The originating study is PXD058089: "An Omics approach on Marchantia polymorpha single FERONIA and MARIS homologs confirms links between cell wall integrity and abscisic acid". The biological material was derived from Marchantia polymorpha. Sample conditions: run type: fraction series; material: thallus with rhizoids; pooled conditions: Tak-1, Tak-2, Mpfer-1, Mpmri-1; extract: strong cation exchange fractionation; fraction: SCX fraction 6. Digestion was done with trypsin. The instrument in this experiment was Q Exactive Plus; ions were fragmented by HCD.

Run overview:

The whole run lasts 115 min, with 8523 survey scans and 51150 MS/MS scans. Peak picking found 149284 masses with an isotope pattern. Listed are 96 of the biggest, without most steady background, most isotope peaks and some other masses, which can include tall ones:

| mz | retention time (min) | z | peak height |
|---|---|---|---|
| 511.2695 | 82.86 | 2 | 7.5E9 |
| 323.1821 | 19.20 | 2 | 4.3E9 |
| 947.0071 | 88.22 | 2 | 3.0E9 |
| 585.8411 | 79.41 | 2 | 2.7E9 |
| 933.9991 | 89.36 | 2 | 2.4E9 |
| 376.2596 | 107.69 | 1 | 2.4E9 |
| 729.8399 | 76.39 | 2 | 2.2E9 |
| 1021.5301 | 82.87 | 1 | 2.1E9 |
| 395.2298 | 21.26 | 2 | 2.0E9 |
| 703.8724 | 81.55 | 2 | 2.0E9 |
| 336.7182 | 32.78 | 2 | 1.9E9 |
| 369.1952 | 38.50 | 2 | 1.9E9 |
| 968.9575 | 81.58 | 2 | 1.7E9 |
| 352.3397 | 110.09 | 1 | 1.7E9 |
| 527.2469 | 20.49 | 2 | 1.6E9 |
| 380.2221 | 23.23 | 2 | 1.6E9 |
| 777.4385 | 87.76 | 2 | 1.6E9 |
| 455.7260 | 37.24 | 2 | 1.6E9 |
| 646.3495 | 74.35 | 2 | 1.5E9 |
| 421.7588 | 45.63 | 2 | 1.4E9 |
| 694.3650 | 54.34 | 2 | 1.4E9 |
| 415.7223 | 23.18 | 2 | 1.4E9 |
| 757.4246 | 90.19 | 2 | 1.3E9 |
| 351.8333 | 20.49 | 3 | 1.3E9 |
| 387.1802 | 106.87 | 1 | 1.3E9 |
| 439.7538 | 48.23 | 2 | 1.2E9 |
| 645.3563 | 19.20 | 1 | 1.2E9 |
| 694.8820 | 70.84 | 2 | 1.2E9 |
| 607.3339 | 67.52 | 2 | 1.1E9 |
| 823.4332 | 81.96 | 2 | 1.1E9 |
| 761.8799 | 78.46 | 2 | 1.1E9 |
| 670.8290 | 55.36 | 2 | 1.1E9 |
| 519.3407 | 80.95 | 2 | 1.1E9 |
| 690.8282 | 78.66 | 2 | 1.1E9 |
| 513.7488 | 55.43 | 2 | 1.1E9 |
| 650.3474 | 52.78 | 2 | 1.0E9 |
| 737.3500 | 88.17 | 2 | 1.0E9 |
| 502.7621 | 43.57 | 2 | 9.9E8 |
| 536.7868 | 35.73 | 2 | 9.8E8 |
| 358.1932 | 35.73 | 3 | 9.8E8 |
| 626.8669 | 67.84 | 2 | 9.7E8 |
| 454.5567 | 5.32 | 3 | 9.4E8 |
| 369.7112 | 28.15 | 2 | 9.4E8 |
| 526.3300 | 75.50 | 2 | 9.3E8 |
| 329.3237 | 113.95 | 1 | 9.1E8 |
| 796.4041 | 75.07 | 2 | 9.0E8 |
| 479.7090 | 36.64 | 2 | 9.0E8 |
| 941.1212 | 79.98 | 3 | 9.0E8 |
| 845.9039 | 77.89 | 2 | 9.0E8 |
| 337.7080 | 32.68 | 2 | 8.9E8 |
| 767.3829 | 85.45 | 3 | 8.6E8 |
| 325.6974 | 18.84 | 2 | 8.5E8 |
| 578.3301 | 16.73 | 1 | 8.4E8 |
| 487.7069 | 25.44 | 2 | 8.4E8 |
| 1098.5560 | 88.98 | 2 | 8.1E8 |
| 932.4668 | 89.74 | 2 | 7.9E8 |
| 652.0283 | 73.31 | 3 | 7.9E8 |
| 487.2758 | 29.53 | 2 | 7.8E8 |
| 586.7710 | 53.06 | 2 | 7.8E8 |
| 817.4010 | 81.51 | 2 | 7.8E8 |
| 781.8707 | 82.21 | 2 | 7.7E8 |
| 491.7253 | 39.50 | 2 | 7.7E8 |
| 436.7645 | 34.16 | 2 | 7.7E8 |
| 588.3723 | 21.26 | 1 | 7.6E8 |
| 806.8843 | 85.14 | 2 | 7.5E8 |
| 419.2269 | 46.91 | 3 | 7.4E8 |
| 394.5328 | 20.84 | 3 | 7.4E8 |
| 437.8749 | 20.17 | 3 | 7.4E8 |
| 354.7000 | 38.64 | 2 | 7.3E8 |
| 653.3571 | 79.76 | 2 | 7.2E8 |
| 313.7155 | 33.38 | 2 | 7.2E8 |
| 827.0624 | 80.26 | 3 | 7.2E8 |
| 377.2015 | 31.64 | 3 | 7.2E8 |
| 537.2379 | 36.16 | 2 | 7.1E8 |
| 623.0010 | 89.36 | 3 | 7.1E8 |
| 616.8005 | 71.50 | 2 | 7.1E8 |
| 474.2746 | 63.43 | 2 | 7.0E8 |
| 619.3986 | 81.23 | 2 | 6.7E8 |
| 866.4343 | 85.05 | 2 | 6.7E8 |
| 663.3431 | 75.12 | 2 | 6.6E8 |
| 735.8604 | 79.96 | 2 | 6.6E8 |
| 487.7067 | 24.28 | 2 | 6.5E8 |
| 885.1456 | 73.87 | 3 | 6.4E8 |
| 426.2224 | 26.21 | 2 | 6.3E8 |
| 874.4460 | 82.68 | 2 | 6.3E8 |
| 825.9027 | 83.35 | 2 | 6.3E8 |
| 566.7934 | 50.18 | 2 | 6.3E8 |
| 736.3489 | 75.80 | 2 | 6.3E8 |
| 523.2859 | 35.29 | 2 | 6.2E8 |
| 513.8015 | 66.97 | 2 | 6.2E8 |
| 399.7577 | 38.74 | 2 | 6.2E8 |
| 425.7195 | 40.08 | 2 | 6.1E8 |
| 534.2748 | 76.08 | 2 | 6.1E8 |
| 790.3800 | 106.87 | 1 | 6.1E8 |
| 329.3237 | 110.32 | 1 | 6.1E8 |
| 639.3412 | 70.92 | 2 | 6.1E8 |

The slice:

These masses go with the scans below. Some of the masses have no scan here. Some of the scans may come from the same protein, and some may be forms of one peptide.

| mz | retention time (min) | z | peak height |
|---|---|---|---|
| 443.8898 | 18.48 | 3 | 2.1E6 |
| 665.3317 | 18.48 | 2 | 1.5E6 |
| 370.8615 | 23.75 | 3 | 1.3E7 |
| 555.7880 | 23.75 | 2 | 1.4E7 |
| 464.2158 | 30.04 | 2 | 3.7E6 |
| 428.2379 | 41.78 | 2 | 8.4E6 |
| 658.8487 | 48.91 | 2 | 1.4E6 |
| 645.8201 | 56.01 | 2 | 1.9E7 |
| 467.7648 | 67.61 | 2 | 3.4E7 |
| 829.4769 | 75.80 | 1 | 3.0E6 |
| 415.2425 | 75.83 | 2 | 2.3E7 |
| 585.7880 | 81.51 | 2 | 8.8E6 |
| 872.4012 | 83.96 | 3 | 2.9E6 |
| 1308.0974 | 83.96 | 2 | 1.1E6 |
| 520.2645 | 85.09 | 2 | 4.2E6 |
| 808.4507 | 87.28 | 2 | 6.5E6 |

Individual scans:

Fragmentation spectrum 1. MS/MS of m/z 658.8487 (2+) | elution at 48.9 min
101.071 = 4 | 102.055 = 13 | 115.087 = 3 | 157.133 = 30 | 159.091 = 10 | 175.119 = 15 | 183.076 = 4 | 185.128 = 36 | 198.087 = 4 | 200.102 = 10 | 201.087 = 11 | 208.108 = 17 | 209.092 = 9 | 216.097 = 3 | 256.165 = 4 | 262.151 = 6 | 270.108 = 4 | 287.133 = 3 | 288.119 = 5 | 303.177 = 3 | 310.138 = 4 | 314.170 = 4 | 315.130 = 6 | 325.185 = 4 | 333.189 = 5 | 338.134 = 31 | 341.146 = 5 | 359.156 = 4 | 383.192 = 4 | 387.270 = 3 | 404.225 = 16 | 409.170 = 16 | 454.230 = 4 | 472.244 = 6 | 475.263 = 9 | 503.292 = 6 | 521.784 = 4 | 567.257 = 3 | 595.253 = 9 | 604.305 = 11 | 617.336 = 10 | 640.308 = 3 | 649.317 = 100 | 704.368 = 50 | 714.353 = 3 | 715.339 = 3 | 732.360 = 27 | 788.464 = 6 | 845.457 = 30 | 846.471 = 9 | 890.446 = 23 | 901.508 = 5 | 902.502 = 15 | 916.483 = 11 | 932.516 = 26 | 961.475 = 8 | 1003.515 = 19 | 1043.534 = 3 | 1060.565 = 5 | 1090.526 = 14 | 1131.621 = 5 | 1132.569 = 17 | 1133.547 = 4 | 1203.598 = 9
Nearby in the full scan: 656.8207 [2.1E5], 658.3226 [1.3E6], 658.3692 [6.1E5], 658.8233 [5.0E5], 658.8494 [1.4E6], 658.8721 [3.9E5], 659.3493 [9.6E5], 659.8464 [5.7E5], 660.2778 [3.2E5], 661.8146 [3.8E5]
Proposed peptide: IAESAIQEATQR
Assignment confidence: probable
Next best: -
Source protein: alpha-amylase (AXG93_868s1480, A0A176VK92)
Assigned peaks: y1 +R 175.119, y2 +Q 303.177, y3 +T 404.225, y4 +A 475.263, y5 +E 604.305, y6 +Q 732.360, y8 +AI 916.483, y9 +S 1003.515, y10 +E 1132.569, y11 +A 1203.598, b2 +IA 185.128, b3 +E 314.170, b5 +SA 472.244, y6-H2O 714.353, y6-NH3 715.339, b4-H2O 383.192, b5-H2O 454.230, a2 157.133, internal AES-H2O 270.108, internal AES 288.119, internal AESA 359.156, Q immonium 101.071, E immonium 102.055
Probably co-isolated: QPEAWSNVAASR/2 at m/z 658.32, with y2 262.151, y3 333.189, y5 503.292, y6 617.336, y7 704.368, y8 890.446, y10 1090.526

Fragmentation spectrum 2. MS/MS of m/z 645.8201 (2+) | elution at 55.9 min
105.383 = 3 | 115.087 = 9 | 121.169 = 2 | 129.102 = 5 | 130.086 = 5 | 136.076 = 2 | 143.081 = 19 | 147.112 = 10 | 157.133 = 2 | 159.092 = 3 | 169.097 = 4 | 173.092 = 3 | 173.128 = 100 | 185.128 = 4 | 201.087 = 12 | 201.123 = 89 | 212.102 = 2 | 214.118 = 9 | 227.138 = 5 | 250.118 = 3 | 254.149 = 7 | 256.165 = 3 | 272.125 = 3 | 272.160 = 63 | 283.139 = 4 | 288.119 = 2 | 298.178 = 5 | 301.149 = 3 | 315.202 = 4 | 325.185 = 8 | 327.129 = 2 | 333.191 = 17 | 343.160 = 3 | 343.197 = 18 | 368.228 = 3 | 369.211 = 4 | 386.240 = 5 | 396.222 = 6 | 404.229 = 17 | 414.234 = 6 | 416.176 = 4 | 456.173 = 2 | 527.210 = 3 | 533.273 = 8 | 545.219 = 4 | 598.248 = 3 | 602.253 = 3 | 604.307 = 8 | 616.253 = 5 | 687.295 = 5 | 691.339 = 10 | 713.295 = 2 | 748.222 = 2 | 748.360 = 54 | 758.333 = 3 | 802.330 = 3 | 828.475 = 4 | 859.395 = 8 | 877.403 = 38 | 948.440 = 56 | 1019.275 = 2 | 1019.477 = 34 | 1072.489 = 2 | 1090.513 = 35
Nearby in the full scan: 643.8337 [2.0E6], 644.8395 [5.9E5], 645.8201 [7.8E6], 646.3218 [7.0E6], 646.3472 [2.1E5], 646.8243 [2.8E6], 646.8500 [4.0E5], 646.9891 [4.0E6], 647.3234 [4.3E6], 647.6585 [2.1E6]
Proposed peptide: SLAAAEGSAEAWK
Assignment confidence: confident
Next best: -
Source protein: alpha-amylase (AXG93_868s1480, A0A176VK92)
Assigned peaks: y1 +K 147.112, y2 +W 333.191, y3 +A 404.229, y4 +E 533.273, y5 +A 604.307, y6 +S 691.339, y7 +G 748.360, y8 +E 877.403, y9 +A 948.440, y10 +A 1019.477, y11 +A 1090.513, b2 +SL 201.123, b3 +A 272.160, b4 +A 343.197, b5 +A 414.234, y1-H2O 129.102, y1-NH3 130.086, y8-H2O 859.395, b3-H2O 254.149, b4-H2O 325.185, b5-H2O 396.222, a2 173.128, a4 315.202, a5 386.240, internal AA-CO 115.087, internal AA 143.081, internal LA-CO 157.133, internal AE-CO 173.092, internal LA 185.128, internal AE 201.087, internal AAA 214.118, internal LAA 256.165, internal AAE 272.125, internal SAE 288.119, internal AAAE 343.160, W immonium 159.092

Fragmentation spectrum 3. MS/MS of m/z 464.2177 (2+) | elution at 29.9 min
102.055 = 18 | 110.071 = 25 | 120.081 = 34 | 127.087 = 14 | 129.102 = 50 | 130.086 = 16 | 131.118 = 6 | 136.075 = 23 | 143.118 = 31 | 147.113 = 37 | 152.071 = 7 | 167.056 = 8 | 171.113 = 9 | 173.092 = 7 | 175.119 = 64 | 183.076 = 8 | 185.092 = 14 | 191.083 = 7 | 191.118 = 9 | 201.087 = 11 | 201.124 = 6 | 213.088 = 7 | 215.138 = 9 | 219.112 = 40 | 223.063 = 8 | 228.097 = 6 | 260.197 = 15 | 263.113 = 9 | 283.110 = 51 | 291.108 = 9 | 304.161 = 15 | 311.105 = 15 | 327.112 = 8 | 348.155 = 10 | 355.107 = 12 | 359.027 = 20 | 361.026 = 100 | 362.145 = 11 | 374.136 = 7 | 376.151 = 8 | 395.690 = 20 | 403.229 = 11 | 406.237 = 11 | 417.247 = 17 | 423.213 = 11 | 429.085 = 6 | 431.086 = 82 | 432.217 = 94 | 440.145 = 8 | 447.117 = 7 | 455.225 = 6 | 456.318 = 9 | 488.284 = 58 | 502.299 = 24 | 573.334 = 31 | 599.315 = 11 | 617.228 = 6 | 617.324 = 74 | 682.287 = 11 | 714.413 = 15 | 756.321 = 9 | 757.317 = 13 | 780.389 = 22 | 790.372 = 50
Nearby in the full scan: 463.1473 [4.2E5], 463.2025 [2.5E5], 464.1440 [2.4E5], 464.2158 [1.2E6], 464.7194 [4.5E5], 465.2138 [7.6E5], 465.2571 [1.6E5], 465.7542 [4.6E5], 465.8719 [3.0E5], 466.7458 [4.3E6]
Proposed peptide: M(ox)YEALER
Assignment confidence: confident
Next best: -
Source protein: alpha-amylase (AXG93_868s1480, A0A176VK92)
Assigned peaks: y1 +R 175.119, y2 +E 304.161, y3 +L 417.247, y4 +A 488.284, y5 +E 617.324, y6 +Y 780.389, b2 +M(ox)Y 311.105, b3 +E 440.145, y5-H2O 599.315, b3-CH4SO 376.151, a2 283.110, precursor-CH4SO++ 432.217, E immonium 102.055, Y immonium 136.075

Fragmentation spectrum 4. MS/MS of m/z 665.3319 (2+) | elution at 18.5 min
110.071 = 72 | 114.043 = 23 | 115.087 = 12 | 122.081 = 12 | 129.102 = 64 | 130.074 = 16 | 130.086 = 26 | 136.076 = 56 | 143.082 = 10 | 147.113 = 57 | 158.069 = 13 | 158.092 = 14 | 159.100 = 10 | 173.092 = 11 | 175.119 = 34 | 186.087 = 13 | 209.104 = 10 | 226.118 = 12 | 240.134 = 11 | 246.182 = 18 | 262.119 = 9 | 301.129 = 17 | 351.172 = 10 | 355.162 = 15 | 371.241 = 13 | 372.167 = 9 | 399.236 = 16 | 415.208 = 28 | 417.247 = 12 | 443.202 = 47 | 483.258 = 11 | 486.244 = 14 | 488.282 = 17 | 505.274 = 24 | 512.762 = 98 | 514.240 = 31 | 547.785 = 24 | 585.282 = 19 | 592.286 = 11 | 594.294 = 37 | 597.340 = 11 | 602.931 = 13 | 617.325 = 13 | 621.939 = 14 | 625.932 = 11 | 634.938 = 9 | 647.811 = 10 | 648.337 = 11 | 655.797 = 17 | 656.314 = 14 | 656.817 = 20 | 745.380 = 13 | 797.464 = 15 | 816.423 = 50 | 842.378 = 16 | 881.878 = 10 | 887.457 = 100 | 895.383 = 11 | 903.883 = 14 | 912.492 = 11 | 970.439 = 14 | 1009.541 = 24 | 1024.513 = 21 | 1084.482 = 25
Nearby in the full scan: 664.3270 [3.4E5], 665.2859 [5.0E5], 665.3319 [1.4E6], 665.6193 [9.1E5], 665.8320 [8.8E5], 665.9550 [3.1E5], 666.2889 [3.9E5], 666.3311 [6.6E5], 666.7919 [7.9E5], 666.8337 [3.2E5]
Proposed peptide: AAYHAAQEAGNVK
Assignment confidence: confident
Next best: -
Source protein: alpha-amylase (AXG93_868s1480, A0A176VK92)
Assigned peaks: y1 +K 147.113, y2 +V 246.182, y4 +GN 417.247, y5 +A 488.282, y6 +E 617.325, y7 +Q 745.380, y8 +A 816.423, y9 +A 887.457, y10 +H 1024.513, y10++ 512.762, y11++ +Y 594.294, b2 +AA 143.082, b4 +YH 443.202, b5 +A 514.240, b6 +A 585.282, b8 +QE 842.378, b10 +AG 970.439, b11 +N 1084.482, y1-H2O 129.102, y1-NH3 130.086, y4-H2O 399.236, a2 115.087, a4 415.208, a5 486.244, precursor-NH3++ 656.817, internal HA 209.104, internal YH 301.129, internal AYH 372.167, H immonium 110.071, Y immonium 136.076

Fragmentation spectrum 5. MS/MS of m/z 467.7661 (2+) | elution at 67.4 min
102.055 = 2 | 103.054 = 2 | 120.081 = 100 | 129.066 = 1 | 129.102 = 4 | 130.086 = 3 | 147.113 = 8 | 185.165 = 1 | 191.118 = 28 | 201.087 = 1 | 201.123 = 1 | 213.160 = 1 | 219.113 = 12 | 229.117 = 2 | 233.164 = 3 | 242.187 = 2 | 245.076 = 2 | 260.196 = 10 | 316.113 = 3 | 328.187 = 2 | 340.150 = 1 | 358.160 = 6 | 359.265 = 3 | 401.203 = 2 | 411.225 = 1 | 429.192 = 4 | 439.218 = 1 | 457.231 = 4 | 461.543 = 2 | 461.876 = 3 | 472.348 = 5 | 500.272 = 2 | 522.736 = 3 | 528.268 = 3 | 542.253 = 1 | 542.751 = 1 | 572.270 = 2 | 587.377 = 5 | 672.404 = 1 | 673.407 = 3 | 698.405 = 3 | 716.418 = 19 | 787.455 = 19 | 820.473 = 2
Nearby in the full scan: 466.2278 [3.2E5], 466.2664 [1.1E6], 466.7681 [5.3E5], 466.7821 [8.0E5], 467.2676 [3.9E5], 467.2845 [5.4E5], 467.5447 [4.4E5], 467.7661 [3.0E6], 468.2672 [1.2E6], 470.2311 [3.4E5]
Proposed peptide: FAEDLVLK
Assignment confidence: confident
Next best: -
Source protein: alpha-amylase (AXG93_868s1480, A0A176VK92)
Assigned peaks: y1 +K 147.113, y2 +L 260.196, y3 +V 359.265, y4 +L 472.348, y5 +D 587.377, y6 +E 716.418, y7 +A 787.455, b2 +FA 219.113, y1-H2O 129.102, y1-NH3 130.086, y2-H2O 242.187, y6-H2O 698.405, a2 191.118, internal LV-CO 185.165, internal AE 201.087, internal DL-CO 201.123, internal LV 213.160, internal DL 229.117, internal ED 245.076, internal AED 316.113, internal DLV 328.187, internal EDL-H2O 340.150, internal EDL 358.160, internal EDLV 457.231, E immonium 102.055, F immonium 120.081

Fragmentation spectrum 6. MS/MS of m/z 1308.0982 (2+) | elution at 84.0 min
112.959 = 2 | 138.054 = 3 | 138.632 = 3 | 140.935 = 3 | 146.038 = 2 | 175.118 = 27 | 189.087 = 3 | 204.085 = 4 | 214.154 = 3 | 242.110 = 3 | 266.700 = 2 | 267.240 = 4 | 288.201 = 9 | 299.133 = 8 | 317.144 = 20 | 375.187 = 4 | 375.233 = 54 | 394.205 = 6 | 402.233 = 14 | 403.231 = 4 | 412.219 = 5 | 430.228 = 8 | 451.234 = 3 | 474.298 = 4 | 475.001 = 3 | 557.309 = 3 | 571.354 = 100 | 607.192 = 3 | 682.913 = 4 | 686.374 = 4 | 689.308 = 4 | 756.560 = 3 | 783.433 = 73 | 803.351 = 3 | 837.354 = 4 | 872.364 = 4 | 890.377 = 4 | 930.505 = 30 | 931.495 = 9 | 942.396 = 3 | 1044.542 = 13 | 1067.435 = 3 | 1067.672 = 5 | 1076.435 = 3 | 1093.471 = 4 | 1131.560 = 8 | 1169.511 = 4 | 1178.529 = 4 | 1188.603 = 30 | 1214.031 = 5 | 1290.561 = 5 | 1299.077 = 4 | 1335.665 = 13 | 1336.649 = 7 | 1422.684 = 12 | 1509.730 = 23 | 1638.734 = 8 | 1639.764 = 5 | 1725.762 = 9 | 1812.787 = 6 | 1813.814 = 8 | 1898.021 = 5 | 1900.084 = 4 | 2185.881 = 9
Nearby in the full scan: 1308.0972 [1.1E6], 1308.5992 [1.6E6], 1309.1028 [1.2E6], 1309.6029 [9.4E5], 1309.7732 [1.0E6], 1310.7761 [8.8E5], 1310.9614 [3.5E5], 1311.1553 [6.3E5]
Proposed peptide: STAGIGSDNSSESSFGSNFPDPVSLR
Assignment confidence: confident
Next best: -
Source protein: alpha-amylase (AXG93_868s1480, A0A176VK92)
Assigned peaks: y1 +R 175.118, y2 +L 288.201, y3 +S 375.233, y4 +V 474.298, y5 +P 571.354, y6 +D 686.374, y7 +P 783.433, y8 +F 930.505, y9 +N 1044.542, y10 +S 1131.560, y11 +G 1188.603, y12 +F 1335.665, y13 +S 1422.684, y14 +S 1509.730, y21++ 1093.471, y23++ +GI 1178.529, b2 +ST 189.087, b4 +AG 317.144, b5 +I 430.228, b8 +GSD 689.308, b9 +N 803.351, b10 +S 890.377, y23-H2O++ 1169.511, b3-H2O 242.110, b4-H2O 299.133, b5-H2O 412.219, b10-H2O 872.364, a5 402.233, precursor-H2O++ 1299.077

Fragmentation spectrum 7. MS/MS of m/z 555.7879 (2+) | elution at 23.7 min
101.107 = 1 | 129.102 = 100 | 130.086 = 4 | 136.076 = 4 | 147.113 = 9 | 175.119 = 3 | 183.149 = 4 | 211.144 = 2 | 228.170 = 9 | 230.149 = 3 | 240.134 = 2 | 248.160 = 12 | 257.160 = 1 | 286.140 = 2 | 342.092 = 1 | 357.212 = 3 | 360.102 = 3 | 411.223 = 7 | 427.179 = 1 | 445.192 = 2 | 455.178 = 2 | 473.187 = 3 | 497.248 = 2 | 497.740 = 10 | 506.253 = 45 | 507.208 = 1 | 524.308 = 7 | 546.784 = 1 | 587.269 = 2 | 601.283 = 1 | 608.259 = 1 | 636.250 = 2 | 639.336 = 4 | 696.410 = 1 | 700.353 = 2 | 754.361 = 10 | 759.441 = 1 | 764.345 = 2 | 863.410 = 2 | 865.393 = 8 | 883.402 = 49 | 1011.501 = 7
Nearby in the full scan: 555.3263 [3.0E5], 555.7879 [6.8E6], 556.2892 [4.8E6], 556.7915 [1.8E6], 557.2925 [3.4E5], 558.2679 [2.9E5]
Proposed peptide: VKEDDLYTK
Assignment confidence: confident
Next best: -
Source protein: alpha-amylase (AXG93_868s1480, A0A176VK92)
Assigned peaks: y1 +K 147.113, y2 +T 248.160, y3 +Y 411.223, y4 +L 524.308, y5 +D 639.336, y6 +D 754.361, y7 +E 883.402, y8 +K 1011.501, y8++ 506.253, b2 +VK 228.170, b3 +E 357.212, b5 +DD 587.269, b6 +L 700.353, b7 +Y 863.410, y1-H2O 129.102, y1-NH3 130.086, y2-H2O 230.149, y7-H2O 865.393, y8-H2O++ 497.248, y8-NH3++ 497.740, b2-NH3 211.144, precursor-H2O++ 546.784, internal EDD-H2O 342.092, internal EDD 360.102, internal EDDL 473.187, internal DDLY 507.208, K immonium 101.107, Y immonium 136.076

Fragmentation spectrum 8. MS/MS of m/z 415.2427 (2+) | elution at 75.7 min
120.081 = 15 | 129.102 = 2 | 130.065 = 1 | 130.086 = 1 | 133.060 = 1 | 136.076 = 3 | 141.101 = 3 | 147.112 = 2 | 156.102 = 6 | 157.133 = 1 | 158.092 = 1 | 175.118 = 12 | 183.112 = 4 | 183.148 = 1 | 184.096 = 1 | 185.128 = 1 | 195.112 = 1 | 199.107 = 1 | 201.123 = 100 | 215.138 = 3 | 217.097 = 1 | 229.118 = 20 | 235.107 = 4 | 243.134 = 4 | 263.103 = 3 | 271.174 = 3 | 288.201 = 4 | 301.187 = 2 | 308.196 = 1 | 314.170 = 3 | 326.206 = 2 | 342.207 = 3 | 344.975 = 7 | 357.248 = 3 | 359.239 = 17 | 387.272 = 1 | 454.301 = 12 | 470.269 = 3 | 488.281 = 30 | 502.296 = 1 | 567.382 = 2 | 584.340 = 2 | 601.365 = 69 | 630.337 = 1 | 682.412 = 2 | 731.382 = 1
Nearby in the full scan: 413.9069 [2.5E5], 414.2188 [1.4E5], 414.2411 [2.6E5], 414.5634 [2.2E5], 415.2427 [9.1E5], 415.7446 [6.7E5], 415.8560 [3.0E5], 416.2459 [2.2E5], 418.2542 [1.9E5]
Proposed peptide: DILEALR
Assignment confidence: confident
Next best: -
Source protein: alpha-amylase (AXG93_868s1480, A0A176VK92)
Assigned peaks: y1 +R 175.118, y2 +L 288.201, y3 +A 359.239, y4 +E 488.281, y5 +L 601.365, y5++ 301.187, b2 +DI 229.118, y1-NH3 158.092, y2-NH3 271.174, y4-H2O 470.269, y5-NH3 584.340, a2 201.123, internal AL-CO 157.133, internal AL 185.128, internal LE-CO 215.138, internal LE 243.134, internal LEA 314.170

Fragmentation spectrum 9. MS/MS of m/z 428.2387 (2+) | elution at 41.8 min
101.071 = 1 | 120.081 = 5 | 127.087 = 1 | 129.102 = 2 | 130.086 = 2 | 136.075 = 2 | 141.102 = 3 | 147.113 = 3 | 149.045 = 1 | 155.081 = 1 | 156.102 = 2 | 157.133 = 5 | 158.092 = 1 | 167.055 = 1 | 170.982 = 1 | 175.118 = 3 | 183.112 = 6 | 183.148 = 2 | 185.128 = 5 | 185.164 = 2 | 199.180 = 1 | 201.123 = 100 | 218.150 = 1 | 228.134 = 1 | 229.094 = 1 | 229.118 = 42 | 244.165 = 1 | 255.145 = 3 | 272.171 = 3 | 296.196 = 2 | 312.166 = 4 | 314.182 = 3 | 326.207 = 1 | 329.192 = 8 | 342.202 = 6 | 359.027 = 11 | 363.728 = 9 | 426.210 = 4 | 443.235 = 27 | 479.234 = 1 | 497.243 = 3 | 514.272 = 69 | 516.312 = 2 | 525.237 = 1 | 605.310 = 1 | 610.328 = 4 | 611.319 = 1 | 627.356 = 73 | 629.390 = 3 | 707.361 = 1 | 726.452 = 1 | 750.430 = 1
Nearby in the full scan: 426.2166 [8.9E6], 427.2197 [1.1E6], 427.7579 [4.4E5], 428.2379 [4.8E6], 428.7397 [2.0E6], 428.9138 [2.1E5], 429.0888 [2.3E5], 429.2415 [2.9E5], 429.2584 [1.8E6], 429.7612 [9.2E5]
Proposed peptide: DLLANGPR
Assignment confidence: confident
Next best: -
Source protein: alpha-amylase (AXG93_868s1480, A0A176VK92)
Assigned peaks: y1 +R 175.118, y2 +P 272.171, y3 +G 329.192, y4 +N 443.235, y5 +A 514.272, y6 +L 627.356, y6++ 314.182, b2 +DL 229.118, b3 +L 342.202, y1-NH3 158.092, y2-NH3 255.145, y3-NH3 312.166, y4-NH3 426.210, y5-NH3 497.243, y6-NH3 610.328, a2 201.123, internal GP-CO 127.087, internal GP 155.081, internal LA-CO 157.133, internal LA 185.128

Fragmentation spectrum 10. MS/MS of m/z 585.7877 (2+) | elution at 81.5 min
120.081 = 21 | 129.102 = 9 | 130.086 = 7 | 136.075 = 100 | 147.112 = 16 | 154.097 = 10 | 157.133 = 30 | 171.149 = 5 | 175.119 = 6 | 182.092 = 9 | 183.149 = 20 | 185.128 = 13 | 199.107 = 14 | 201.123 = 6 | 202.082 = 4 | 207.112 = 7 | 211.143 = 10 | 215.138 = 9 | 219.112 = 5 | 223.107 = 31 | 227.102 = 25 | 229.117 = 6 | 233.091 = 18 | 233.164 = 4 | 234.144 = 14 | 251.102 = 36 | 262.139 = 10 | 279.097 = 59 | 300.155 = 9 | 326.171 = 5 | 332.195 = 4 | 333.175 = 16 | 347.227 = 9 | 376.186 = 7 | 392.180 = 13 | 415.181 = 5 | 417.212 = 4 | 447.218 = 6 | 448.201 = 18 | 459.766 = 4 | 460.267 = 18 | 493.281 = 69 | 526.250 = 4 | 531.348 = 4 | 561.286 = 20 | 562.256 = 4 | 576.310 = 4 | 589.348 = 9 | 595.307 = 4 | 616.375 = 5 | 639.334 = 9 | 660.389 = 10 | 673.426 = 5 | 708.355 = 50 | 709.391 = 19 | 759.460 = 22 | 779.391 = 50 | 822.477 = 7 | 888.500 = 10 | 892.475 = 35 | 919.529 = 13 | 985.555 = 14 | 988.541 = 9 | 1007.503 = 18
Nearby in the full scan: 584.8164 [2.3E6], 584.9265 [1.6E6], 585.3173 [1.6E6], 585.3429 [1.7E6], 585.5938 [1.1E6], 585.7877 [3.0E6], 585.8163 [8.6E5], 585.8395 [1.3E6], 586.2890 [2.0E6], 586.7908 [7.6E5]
Proposed peptide: YDLAFLDADK
Assignment confidence: confident
Next best: -
Source protein: Caffeoyl-CoA O-methyltransferase (AXG93_3822s1390, A0A176WLH5)
Assigned peaks: y1 +K 147.112, y2 +D 262.139, y3 +A 333.175, y4 +D 448.201, y5 +L 561.286, y6 +F 708.355, y7 +A 779.391, y8 +L 892.475, y9 +D 1007.503, b2 +YD 279.097, b3 +L 392.180, y1-H2O 129.102, y1-NH3 130.086, a2 251.102, internal LA-CO 157.133, internal LA 185.128, internal DL-CO 201.123, internal AF 219.112, internal DL 229.117, internal DLA 300.155, internal LAF 332.195, internal FLD 376.186, internal LDAD 415.181, F immonium 120.081, Y immonium 136.075

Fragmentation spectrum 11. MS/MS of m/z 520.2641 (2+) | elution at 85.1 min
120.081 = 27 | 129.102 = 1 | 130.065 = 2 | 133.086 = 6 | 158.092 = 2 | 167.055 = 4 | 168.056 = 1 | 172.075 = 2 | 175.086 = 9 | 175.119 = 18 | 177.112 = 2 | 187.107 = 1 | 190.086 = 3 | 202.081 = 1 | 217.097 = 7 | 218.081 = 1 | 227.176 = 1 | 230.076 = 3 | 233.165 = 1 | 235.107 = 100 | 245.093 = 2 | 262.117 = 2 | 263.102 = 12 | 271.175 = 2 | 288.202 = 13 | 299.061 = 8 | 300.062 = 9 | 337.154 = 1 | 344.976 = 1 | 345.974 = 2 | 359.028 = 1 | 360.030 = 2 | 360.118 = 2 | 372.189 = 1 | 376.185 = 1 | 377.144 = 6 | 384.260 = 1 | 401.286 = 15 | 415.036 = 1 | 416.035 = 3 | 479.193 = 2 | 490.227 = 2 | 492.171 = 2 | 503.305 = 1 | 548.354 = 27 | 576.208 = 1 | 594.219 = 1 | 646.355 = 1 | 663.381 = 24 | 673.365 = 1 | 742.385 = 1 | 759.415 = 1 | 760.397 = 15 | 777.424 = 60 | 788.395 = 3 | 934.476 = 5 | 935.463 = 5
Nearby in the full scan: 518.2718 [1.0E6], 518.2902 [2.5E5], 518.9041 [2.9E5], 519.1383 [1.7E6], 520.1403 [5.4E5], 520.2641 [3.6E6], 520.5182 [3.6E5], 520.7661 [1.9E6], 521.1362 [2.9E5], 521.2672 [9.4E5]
Proposed peptide: DFNDFLLR
Assignment confidence: confident
Next best: -
Source protein: Caffeoyl-CoA O-methyltransferase (AXG93_3822s1390, A0A176WLH5)
Assigned peaks: y1 +R 175.119, y2 +L 288.202, y3 +L 401.286, y4 +F 548.354, y5 +D 663.381, y6 +N 777.424, b2 +DF 263.102, b3 +N 377.144, b4 +D 492.171, y1-NH3 158.092, y2-NH3 271.175, y3-NH3 384.260, y5-NH3 646.355, y6-H2O 759.415, y6-NH3 760.397, b2-H2O 245.093, b3-NH3 360.118, a2 235.107, internal ND-CO 202.081, internal LL 227.176, internal ND 230.076, internal FN 262.117, internal DFL 376.185, internal NDFL 490.227, F immonium 120.081

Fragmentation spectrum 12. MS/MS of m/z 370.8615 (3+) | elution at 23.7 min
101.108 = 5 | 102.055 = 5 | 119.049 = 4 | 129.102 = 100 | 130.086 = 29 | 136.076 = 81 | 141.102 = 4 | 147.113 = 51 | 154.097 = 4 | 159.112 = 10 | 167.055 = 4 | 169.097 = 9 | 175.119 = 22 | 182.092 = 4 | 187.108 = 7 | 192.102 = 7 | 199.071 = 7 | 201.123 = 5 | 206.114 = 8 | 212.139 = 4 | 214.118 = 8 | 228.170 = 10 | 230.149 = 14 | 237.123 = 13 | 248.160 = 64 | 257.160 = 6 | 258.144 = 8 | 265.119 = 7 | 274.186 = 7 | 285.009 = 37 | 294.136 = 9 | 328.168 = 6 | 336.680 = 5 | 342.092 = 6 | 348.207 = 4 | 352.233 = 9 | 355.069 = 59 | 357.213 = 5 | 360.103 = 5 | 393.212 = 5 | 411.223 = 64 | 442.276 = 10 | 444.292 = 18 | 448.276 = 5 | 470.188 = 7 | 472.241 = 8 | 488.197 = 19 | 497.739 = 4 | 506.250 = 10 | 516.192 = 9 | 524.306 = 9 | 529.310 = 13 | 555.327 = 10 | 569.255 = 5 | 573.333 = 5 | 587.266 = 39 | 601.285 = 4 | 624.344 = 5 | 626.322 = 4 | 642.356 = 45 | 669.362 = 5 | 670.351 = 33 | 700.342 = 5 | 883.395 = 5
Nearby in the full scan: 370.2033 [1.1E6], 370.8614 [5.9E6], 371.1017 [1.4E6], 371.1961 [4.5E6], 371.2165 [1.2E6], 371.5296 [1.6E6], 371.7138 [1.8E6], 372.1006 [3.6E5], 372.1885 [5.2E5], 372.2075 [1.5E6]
The same neutral mass as scan 7, at another charge and at about the same time. The peaks in common include scan 7's b3, b5, y1, y2, y3, y4, y7 and y8++.
Proposed peptide: VKEDDLYTK
Assignment confidence: confident
Next best: -
Source protein: alpha-amylase (AXG93_868s1480, A0A176VK92)
Assigned peaks: y1 +K 147.113, y2 +T 248.160, y3 +Y 411.223, y3++ 206.114, y4 +L 524.306, y7 +EDD 883.395, y8++ +K 506.250, b2 +VK 228.170, b3 +E 357.213, b4 +D 472.241, b5 +D 587.266, b5++ 294.136, y1-H2O 129.102, y1-NH3 130.086, y2-H2O 230.149, y3-H2O 393.212, y8-NH3++ 497.739, b5-H2O 569.255, internal YT-CO 237.123, internal KE 258.144, internal YT 265.119, internal EDD-H2O 342.092, internal EDD 360.103, internal KEDD 488.197, K immonium 101.108, E immonium 102.055, Y immonium 136.076

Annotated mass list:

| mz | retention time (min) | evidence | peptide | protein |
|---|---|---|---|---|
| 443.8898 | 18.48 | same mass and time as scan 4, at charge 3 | AAYHAAQEAGNVK | alpha-amylase (A0A176VK92) |
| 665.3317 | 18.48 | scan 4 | AAYHAAQEAGNVK | alpha-amylase (A0A176VK92) |
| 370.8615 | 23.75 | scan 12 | VKEDDLYTK | alpha-amylase (A0A176VK92) |
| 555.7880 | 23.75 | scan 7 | VKEDDLYTK | alpha-amylase (A0A176VK92) |
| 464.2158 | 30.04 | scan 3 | M(ox)YEALER | alpha-amylase (A0A176VK92) |
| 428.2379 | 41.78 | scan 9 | DLLANGPR | alpha-amylase (A0A176VK92) |
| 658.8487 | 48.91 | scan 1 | IAESAIQEATQR | alpha-amylase (A0A176VK92) |
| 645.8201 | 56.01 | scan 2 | SLAAAEGSAEAWK | alpha-amylase (A0A176VK92) |
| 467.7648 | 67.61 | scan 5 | FAEDLVLK | alpha-amylase (A0A176VK92) |
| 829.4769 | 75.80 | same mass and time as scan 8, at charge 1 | DILEALR | alpha-amylase (A0A176VK92) |
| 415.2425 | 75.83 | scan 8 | DILEALR | alpha-amylase (A0A176VK92) |
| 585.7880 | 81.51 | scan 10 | YDLAFLDADK | Caffeoyl-CoA O-methyltransferase (A0A176WLH5) |
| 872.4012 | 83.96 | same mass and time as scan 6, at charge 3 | STAGIGSDNSSESSFGSNFPDPVSLR | alpha-amylase (A0A176VK92) |
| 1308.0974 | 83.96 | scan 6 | STAGIGSDNSSESSFGSNFPDPVSLR | alpha-amylase (A0A176VK92) |
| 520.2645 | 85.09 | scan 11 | DFNDFLLR | Caffeoyl-CoA O-methyltransferase (A0A176WLH5) |
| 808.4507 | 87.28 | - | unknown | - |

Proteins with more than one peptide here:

- Scans 1, 2, 3, 4, 5, 6, 7, 8, 9 and 12: 9 peptides of alpha-amylase (AXG93_868s1480, A0A176VK92). These scans cover residues 91-116, 135-141, 207-226, 400-412, 419-438, 485-492 and 544-552 of its 1002 residues.
- Scans 10 and 11: 2 peptides of Caffeoyl-CoA O-methyltransferase (AXG93_3822s1390, A0A176WLH5). These scans cover residues 200-209 and 255-262 of its 283 residues.